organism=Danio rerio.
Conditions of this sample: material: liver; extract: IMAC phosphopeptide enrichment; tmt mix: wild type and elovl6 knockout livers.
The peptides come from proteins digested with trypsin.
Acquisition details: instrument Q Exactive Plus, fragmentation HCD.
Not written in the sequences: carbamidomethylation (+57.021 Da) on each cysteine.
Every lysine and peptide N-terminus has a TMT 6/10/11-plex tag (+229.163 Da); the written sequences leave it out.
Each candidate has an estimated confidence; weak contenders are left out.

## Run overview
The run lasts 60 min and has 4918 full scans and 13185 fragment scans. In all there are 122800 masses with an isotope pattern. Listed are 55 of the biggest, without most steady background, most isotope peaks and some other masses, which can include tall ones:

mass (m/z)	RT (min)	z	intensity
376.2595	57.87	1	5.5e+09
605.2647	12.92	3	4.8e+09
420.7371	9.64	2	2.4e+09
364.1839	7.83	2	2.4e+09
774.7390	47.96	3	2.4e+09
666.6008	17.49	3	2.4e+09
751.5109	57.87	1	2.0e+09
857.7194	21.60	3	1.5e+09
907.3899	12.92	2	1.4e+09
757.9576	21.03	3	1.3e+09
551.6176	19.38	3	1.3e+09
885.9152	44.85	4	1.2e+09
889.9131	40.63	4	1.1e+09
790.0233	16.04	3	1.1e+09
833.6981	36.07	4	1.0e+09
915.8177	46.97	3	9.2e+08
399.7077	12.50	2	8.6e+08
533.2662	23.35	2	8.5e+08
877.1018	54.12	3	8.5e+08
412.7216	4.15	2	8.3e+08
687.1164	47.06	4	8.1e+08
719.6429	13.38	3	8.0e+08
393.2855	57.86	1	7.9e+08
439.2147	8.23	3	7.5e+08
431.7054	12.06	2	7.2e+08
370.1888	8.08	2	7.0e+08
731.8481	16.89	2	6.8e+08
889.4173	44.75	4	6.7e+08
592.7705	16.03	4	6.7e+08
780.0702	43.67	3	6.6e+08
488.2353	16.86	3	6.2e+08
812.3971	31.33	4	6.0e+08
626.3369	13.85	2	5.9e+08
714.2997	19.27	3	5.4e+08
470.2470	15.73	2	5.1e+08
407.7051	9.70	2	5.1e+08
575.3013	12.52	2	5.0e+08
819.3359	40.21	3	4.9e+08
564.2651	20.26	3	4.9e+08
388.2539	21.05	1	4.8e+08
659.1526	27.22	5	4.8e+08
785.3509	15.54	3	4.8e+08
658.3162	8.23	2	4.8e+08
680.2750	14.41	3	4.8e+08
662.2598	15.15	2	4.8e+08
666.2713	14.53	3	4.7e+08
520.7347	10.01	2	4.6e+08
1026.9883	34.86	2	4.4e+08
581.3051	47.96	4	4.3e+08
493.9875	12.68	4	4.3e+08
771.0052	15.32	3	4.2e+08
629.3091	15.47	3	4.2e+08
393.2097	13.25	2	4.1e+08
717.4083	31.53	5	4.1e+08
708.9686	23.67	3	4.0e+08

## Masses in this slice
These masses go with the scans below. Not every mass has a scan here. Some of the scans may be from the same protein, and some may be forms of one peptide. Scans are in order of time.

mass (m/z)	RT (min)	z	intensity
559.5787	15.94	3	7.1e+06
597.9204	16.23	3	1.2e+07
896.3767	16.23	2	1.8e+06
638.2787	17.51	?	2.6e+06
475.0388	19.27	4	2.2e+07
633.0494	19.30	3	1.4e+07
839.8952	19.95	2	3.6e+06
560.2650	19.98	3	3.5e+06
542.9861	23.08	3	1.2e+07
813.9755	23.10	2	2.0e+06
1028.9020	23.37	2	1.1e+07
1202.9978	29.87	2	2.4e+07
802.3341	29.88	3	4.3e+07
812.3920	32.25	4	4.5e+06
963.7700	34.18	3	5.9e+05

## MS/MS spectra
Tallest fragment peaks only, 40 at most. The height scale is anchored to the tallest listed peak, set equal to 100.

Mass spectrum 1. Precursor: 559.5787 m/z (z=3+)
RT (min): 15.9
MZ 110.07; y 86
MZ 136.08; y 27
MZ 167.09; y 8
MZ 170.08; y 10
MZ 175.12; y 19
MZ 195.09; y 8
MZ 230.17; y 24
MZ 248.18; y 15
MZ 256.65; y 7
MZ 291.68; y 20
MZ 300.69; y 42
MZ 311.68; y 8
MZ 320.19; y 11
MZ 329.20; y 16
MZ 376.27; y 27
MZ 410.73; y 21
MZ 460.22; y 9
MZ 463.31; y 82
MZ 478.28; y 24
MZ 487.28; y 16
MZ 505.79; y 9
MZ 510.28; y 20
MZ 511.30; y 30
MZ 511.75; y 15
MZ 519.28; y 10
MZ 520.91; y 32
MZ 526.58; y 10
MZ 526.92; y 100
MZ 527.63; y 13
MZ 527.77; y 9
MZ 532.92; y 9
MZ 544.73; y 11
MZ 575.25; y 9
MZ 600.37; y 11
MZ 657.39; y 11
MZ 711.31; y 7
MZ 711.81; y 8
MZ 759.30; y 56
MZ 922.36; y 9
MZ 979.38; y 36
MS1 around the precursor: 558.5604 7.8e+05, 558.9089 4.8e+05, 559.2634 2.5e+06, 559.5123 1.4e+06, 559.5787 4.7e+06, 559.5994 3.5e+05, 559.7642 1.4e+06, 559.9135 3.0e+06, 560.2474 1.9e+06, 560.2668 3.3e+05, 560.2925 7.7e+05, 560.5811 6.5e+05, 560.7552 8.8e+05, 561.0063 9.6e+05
Putative peptide: DDDS(ph)DYGHSK [99%]
Source protein: Nuclear casein kinase and cyclin-dependent kinase substrate 1 (nucks1a, Q66I37)
Peak annotations:
mz,ion
110.07,Imm-H
136.08,Imm-Y
167.09,GH-CO internal
195.09,GH internal
230.17,whole tag
291.68,y3-H2O^2
300.69,y3^2
320.19,y4-H2O^2
329.20,y4^2
376.27,y1
410.73,y5^2
460.22,b2
463.31,y2
526.92,precursor-H3PO4^3
575.25,b3
600.37,y3
657.39,y4
759.30,b5-H3PO4
922.36,b6-H3PO4
979.38,b7-H3PO4

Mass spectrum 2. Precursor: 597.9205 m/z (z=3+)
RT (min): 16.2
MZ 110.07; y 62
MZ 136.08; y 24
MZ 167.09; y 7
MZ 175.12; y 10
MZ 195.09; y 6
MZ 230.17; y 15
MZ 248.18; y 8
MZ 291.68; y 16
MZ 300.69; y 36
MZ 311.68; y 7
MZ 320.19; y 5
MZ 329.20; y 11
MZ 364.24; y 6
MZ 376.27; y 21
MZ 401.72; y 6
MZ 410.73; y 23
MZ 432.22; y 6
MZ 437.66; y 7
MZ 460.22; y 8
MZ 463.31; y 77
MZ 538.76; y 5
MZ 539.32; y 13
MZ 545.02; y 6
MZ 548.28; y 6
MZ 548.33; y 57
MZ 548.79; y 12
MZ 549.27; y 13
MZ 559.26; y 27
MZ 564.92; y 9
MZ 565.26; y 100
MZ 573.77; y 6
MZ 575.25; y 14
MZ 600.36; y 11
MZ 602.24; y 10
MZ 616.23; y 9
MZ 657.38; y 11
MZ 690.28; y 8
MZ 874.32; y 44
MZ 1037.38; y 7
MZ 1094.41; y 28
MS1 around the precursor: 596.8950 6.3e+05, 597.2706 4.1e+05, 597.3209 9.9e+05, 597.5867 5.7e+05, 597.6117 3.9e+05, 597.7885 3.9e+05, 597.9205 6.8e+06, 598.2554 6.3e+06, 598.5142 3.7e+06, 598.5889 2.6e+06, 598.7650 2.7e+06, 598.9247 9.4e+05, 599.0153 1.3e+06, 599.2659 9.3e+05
Compared with scan 1, this peptide measures about 115.03 Da heavier. Recurring here: that scan's b3, y1, y2, y3, y3^2, y4, y4^2 and y5^2.
Putative peptide: DDDDS(ph)DYGHSK [99%]
Source protein: Nuclear casein kinase and cyclin-dependent kinase substrate 1 (nucks1a, Q66I37)
Peak annotations:
mz,ion
110.07,Imm-H
136.08,Imm-Y
167.09,GH-CO internal
195.09,GH internal
230.17,whole tag
291.68,y3-H2O^2
300.69,y3^2
320.19,y4-H2O^2
329.20,y4^2
376.27,y1
401.72,y5-H2O^2
410.73,y5^2
432.22,a2
460.22,b2
463.31,y2
565.26,precursor-H3PO4^3
575.25,b3
600.36,y3
616.23,b9-H3PO4^2
657.38,y4
690.28,b4
874.32,b6-H3PO4
1037.38,b7-H3PO4
1094.41,b8-H3PO4

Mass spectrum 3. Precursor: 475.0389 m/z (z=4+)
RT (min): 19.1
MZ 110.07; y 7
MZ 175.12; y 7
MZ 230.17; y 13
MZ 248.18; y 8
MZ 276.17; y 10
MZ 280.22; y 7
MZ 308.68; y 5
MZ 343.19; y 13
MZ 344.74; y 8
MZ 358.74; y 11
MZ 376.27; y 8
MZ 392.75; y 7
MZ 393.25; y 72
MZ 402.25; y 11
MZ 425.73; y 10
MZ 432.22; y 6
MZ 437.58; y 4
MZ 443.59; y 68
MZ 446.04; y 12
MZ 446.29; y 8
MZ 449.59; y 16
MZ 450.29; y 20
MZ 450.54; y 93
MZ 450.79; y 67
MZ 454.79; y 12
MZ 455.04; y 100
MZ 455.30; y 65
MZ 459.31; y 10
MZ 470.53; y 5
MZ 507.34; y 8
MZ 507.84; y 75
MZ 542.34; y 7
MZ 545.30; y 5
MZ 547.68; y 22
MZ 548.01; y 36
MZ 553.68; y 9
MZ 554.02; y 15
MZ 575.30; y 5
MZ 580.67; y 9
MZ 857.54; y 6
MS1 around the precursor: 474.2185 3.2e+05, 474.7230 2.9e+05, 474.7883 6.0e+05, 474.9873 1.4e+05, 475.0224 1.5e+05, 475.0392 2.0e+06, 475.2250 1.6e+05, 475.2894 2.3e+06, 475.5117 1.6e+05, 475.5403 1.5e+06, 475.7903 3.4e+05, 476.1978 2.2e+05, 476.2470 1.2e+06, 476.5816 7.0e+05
Putative peptide: KES(ph)PPSKK [99%]
Source protein: Nuclear casein kinase and cyclin-dependent kinase substrate 1 (nucks1a, Q66I37)
Peak annotations:
mz,ion
230.17,whole tag
358.74,b2^2
376.27,y1
393.25,b3-H3PO4^2
450.54,precursor-H3PO4^4
450.79,y4-NH3^2
459.31,y4^2
470.53,precursor-H2O^4
507.84,y5^2
542.34,y6-H3PO4^2

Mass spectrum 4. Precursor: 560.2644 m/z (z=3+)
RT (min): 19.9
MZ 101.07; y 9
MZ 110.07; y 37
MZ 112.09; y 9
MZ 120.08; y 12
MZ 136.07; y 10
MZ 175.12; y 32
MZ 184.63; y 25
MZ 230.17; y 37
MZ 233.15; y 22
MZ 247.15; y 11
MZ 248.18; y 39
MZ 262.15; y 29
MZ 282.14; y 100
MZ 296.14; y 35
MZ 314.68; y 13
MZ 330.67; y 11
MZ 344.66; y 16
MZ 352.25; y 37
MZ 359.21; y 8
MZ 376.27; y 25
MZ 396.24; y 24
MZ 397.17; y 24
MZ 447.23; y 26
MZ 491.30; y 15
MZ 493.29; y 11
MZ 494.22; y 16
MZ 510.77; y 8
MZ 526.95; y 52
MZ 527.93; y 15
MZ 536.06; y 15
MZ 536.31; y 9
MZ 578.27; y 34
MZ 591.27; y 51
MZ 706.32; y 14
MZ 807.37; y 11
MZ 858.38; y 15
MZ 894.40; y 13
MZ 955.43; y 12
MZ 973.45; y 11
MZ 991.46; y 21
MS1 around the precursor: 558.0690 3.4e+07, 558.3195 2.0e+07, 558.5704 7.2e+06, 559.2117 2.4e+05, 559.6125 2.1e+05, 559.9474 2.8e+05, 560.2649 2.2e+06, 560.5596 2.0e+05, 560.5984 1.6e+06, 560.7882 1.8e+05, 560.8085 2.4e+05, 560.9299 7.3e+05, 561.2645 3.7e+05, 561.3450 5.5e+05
Putative peptide: S(ph)PPPPSTQMANSR [99%]
Source protein: Myocyte enhancer factor 2D MEF2D (mef2d, Q98870)
Peak annotations:
mz,ion
101.07,Imm-Q
112.09,Imm-R-NH3
175.12,y1
230.17,whole tag
262.15,y2
282.14,PPS internal
344.66,y6-H2O^2
396.24,b2-H3PO4
397.17,b1
447.23,y4
493.29,b3-H3PO4
494.22,b2
578.27,y5
591.27,b3
706.32,y6
807.37,y7
894.40,y8
955.43,b7-H2O
973.45,b7
991.46,y9

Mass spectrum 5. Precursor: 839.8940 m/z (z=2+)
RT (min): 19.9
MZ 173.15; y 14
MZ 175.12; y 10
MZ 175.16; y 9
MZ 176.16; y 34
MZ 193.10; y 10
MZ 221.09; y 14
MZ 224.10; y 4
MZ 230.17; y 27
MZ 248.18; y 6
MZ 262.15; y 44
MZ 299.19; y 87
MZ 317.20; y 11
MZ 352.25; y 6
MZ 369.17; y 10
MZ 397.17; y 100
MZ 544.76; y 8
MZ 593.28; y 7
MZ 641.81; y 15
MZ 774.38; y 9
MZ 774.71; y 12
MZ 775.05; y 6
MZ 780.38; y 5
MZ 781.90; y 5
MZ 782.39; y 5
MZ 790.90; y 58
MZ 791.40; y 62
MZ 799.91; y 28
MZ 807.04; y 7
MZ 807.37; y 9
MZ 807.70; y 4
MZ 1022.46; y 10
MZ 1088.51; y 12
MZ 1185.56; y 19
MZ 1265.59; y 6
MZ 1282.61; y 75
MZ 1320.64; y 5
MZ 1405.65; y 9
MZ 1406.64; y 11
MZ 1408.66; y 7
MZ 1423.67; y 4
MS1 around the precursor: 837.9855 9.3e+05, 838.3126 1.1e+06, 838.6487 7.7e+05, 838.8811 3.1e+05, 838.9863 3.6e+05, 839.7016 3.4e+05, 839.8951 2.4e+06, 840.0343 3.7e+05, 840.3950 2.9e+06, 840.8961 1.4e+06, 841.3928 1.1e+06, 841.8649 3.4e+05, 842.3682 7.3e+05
The same neutral mass as scan 4, in a different charge state and at about the same time. Recurring here: scan 4's b1, y1, y2 and y7.
Putative peptide: S(ph)PPPPSTQMANSR [99%]
Source protein: Myocyte enhancer factor 2D MEF2D (mef2d, Q98870)
Peak annotations:
mz,ion
175.12,y1
230.17,whole tag
262.15,y2
369.17,a1
397.17,b1
544.76,y10^2
593.28,y11^2
641.81,y12^2
790.90,precursor-H3PO4^2
791.40,precursor-H3PO4^2 M+1
807.37,y7
1088.51,y10
1185.56,y11
1265.59,y12-NH3
1282.61,y12

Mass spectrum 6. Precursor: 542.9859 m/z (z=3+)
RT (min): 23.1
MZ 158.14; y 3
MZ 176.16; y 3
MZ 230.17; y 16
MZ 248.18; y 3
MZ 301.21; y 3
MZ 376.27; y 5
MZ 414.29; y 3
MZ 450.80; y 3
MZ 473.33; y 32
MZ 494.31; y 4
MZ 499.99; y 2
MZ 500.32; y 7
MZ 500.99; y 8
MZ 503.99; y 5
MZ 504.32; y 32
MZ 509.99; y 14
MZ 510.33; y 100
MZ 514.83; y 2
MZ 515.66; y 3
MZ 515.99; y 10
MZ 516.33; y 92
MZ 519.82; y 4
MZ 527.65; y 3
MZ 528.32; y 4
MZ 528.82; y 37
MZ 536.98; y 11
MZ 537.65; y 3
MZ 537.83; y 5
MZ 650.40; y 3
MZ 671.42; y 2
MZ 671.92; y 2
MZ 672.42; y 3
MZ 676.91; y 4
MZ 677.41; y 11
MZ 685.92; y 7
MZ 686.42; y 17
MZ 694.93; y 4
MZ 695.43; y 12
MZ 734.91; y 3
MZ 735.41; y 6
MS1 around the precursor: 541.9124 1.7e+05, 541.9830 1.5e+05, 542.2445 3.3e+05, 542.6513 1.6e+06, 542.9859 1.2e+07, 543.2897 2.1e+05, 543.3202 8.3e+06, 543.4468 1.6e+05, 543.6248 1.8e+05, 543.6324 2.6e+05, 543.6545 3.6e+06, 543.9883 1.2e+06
Putative peptide: ALEKSS(ph)PK [95%]
Source protein: Nuclear casein kinase and cyclin-dependent kinase substrate 1 (nucks1a, Q66I37)
Peak annotations:
mz,ion
230.17,whole tag
301.21,b1
376.27,y1
414.29,b2
450.80,b4^2
473.33,y2
494.31,b5^2
510.33,precursor-H3PO4^3
528.82,b6-H3PO4^2
536.98,precursor-H2O^3

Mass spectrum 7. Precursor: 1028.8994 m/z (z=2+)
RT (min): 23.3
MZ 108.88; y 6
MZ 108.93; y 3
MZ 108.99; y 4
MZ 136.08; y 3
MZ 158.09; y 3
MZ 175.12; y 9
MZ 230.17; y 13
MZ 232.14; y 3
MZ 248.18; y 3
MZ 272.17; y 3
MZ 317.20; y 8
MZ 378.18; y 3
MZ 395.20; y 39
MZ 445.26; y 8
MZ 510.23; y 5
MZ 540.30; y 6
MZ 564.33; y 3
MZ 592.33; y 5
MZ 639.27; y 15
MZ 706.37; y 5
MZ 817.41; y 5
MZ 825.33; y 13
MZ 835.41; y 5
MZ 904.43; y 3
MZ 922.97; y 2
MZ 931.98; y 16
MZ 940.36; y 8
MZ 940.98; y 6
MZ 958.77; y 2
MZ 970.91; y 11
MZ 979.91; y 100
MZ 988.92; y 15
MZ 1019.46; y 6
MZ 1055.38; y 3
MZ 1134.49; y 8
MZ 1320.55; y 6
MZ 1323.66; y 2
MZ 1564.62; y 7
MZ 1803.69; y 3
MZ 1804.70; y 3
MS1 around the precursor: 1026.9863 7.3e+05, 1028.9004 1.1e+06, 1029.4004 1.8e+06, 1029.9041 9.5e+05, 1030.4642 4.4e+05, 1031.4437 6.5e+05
Putative peptide: SQFNES(ph)DDADEDYGR [99%]
Source protein: Nuclear casein kinase and cyclin-dependent kinase substrate 1 (nucks1a, Q66I37)
Peak annotations:
mz,ion
136.08,Imm-Y
158.09,y1-NH3
175.12,y1
230.17,whole tag
232.14,y2
317.20,b1
378.18,y3-NH3
395.20,y3
445.26,b2
510.23,y4
564.33,a3
592.33,b3
639.27,y5
706.37,b4
825.33,y7
835.41,b5
904.43,b6-H3PO4
940.36,y8
979.91,precursor-H3PO4^2
1019.46,b7-H3PO4
1055.38,y9
1134.49,b8-H3PO4
1320.55,b10-H3PO4
1564.62,b12-H3PO4

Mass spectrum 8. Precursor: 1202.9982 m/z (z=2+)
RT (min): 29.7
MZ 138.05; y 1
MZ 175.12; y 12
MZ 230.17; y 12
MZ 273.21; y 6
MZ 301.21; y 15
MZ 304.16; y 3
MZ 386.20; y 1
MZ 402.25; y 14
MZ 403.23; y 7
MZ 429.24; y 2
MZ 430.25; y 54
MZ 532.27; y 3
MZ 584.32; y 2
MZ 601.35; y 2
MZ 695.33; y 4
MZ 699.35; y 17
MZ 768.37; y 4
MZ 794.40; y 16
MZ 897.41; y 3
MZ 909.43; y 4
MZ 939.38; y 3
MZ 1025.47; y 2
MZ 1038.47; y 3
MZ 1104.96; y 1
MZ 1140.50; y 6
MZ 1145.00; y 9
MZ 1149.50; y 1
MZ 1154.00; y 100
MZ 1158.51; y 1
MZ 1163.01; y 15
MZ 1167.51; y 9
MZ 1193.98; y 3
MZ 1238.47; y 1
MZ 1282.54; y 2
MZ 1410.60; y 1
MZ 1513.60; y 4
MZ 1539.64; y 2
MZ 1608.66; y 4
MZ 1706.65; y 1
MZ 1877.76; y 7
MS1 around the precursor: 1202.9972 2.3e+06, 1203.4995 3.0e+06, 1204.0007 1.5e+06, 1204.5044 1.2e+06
Putative peptide: AEPGDS(ph)EQDEEDVYEVER [99%]
Source protein: M-phase phosphoprotein 8 (mphosph8, B0S768)
Peak annotations:
mz,ion
175.12,y1
230.17,whole tag
273.21,a1
301.21,b1
304.16,y2
386.20,y3-NH3
402.25,a2
403.23,y3
430.25,b2
532.27,y4
584.32,b4
695.33,y5
699.35,b5
768.37,b6-H3PO4
794.40,y6
897.41,b7-H3PO4
909.43,y7
939.38,y16-H3PO4^2
1025.47,b8-H3PO4
1038.47,y8
1140.50,b9-H3PO4
1149.50,y9-H2O
1154.00,precursor-H3PO4^2
1167.51,y9
1193.98,precursor-H2O^2
1238.47,b9
1282.54,y10
1410.60,y11
1513.60,b12-H3PO4
1539.64,y12
1608.66,y13-H3PO4
1706.65,y13
1877.76,y16-H3PO4

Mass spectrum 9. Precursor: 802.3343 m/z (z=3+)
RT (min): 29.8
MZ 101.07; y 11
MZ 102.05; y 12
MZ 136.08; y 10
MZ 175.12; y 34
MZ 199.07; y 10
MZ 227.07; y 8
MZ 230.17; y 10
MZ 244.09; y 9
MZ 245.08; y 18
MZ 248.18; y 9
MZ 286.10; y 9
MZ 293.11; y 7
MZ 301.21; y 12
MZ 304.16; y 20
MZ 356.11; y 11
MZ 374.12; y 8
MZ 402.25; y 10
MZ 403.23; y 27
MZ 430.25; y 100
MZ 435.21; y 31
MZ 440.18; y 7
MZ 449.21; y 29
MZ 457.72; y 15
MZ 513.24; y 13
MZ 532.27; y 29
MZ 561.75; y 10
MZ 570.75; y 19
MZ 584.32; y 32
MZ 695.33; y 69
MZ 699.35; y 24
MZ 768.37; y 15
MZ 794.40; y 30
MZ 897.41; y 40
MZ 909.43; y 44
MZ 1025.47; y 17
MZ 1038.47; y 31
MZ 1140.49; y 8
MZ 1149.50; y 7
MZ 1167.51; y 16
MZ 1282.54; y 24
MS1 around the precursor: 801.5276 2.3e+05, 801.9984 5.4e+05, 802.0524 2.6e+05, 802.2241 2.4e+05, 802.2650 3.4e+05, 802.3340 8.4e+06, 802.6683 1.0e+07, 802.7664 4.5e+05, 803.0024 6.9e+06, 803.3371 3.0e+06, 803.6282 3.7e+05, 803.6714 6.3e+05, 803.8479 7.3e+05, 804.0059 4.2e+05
The same neutral mass as scan 8, in a different charge state and at about the same time. The peaks in common include scan 8's y3, y4, y5, y6, y7, y8, y9 and y10.
Putative peptide: AEPGDS(ph)EQDEEDVYEVER [99%]
Source protein: M-phase phosphoprotein 8 (mphosph8, B0S768)
Peak annotations:
mz,ion
101.07,Imm-Q
102.05,Imm-E
136.08,Imm-Y
175.12,y1
227.07,DE-H2O internal
230.17,whole tag
244.09,QD internal
245.08,DE internal
293.11,YE internal
301.21,b1
304.16,y2
356.11,DEE-H2O internal
374.12,DEE internal
402.25,a2
403.23,y3
430.25,b2
532.27,y4
584.32,b4
695.33,y5
699.35,b5
768.37,b6-H3PO4
794.40,y6
897.41,b7-H3PO4
909.43,y7
1025.47,b8-H3PO4
1038.47,y8
1140.49,b9-H3PO4
1149.50,y9-H2O
1167.51,y9
1282.54,y10

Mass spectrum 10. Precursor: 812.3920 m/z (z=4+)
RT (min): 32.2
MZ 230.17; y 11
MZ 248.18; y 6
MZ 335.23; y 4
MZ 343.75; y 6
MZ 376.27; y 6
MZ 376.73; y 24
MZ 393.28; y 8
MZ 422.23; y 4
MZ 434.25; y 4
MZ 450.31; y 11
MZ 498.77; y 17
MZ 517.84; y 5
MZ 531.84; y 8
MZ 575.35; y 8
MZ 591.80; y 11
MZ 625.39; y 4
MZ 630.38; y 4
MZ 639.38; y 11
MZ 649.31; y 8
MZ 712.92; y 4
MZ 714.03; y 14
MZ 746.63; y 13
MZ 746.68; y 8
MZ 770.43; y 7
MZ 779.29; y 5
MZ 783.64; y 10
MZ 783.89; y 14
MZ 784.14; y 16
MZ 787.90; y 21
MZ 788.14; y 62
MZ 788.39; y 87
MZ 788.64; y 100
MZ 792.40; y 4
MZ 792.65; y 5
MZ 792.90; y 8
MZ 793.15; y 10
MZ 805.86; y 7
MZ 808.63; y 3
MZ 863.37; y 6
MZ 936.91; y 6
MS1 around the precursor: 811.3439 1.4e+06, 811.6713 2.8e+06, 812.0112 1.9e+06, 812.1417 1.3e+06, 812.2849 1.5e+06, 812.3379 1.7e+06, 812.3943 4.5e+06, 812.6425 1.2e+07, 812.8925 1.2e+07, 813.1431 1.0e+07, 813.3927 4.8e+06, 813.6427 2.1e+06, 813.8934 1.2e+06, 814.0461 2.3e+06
Putative peptide: KVVNYSQFNES(ph)DDADEDYGRK [99%]
Source protein: Nuclear casein kinase and cyclin-dependent kinase substrate 1 (nucks1a, Q66I37)
Peak annotations:
mz,ion
230.17,whole tag
343.75,b2^2
376.27,y1
376.73,y4^2
393.28,b3^2
434.25,y5^2
450.31,b4^2
498.77,y6^2
531.84,b5^2
575.35,b6^2
591.80,y8^2
630.38,b7-H2O^2
639.38,b7^2
649.31,y9^2
712.92,b8^2
787.90,precursor-H3PO4^4
788.14,precursor-H3PO4^4 M+1
788.39,precursor-H3PO4^4 M+2
788.64,precursor-H3PO4^4 M+3
805.86,y12-H3PO4^2

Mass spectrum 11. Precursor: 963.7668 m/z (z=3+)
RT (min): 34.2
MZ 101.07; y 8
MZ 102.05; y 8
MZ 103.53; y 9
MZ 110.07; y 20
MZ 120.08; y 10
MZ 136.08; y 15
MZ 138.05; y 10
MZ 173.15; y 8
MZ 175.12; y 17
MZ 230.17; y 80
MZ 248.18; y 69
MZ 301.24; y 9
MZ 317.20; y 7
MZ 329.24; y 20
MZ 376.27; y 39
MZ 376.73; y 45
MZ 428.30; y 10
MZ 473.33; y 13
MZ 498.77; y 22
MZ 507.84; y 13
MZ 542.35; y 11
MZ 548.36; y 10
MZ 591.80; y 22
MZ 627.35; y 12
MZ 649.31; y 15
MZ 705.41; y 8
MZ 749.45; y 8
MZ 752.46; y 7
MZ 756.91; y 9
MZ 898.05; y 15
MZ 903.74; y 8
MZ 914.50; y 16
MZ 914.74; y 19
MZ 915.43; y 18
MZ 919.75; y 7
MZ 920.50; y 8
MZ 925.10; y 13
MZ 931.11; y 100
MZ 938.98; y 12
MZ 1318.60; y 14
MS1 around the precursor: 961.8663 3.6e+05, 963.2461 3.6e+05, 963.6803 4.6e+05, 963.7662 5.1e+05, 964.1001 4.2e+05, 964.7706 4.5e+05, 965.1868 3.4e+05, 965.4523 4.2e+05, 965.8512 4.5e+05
Compared with scan 10, the neutral mass is about 357.26 Da lighter. Recurring here: scan 10's y1, y4^2, y6^2, y8^2 and y9^2.
Putative peptide: VVNYSQFNES(ph)DDADEDYGRK [70%] or VVNYS(ph)QFNESDDADEDYGRK [25%]
Source protein: Nuclear casein kinase and cyclin-dependent kinase substrate 1 (nucks1a, Q66I37)
Peak annotations (best match):
mz,ion
101.07,Imm-Q
102.05,Imm-E
120.08,Imm-F
136.08,Imm-Y
230.17,whole tag
301.24,a1
329.24,b1
376.27,y1
376.73,y4^2
428.30,b2
498.77,y6^2
542.35,b3
591.80,y8^2
649.31,y9^2
705.41,b4
752.46,y4
920.50,b6
931.11,precursor-H3PO4^3

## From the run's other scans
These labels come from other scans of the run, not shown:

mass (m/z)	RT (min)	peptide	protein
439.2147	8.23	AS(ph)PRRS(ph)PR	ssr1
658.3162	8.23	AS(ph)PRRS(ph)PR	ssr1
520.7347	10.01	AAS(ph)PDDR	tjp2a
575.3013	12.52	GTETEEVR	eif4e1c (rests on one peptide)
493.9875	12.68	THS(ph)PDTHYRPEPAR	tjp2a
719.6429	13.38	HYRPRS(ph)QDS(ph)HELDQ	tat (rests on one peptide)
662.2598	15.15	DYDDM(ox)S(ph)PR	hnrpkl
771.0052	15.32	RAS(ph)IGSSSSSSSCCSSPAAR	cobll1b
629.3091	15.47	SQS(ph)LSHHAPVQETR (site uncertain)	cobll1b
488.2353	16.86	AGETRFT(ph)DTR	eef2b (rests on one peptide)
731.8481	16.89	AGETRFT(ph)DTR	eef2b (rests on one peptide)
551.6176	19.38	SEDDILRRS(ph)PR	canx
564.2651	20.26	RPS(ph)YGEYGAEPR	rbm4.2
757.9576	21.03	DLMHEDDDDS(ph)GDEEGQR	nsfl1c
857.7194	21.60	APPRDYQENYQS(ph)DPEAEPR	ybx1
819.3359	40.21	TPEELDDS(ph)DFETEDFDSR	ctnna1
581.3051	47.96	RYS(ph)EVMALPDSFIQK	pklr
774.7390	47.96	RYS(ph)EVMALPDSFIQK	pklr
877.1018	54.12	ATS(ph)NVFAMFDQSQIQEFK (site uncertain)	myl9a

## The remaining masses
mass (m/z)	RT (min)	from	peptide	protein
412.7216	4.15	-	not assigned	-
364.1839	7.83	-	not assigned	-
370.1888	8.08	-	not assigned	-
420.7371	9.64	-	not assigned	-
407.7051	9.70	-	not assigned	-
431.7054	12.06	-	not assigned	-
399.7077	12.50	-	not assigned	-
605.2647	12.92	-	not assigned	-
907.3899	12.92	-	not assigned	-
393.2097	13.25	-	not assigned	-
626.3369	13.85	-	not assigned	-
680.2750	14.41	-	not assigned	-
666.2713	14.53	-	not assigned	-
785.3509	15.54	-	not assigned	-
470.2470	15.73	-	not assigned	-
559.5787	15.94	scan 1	DDDS(ph)DYGHSK	nucks1a
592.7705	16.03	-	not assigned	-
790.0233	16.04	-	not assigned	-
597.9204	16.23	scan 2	DDDDS(ph)DYGHSK	nucks1a
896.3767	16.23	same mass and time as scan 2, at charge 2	DDDDS(ph)DYGHSK	nucks1a
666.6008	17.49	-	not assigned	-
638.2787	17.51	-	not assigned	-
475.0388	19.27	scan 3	KES(ph)PPSKK	nucks1a
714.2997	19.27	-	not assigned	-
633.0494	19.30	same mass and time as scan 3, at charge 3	KES(ph)PPSKK	nucks1a
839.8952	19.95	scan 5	S(ph)PPPPSTQMANSR	mef2d
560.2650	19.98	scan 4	S(ph)PPPPSTQMANSR	mef2d
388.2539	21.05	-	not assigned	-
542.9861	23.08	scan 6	ALEKSS(ph)PK	nucks1a
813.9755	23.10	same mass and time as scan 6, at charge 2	ALEKSS(ph)PK	nucks1a
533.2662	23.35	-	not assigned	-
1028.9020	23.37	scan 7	SQFNES(ph)DDADEDYGR	nucks1a
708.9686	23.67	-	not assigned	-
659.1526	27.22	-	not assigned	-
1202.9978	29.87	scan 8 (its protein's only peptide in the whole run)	AEPGDS(ph)EQDEEDVYEVER	mphosph8 (rests on one peptide)
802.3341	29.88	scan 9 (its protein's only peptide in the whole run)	AEPGDS(ph)EQDEEDVYEVER	mphosph8 (rests on one peptide)
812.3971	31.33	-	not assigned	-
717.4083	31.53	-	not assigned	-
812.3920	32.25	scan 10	KVVNYSQFNES(ph)DDADEDYGRK	nucks1a
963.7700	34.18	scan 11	VVNYSQFNES(ph)DDADEDYGRK (site uncertain)	nucks1a
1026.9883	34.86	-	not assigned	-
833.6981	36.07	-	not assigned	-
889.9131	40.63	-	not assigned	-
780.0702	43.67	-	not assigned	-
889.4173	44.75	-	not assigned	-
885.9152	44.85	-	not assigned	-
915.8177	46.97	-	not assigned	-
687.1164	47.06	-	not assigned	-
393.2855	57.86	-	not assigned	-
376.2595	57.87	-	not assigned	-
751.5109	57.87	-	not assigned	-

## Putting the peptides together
- Scans 1, 2, 3, 6, 7, 10 and 11: 7 peptides of Nuclear casein kinase and cyclin-dependent kinase substrate 1 (nucks1a, Q66I37). These scans cover residues 9-29, 185-195, 244-251 and 271-278 of its 305 residues.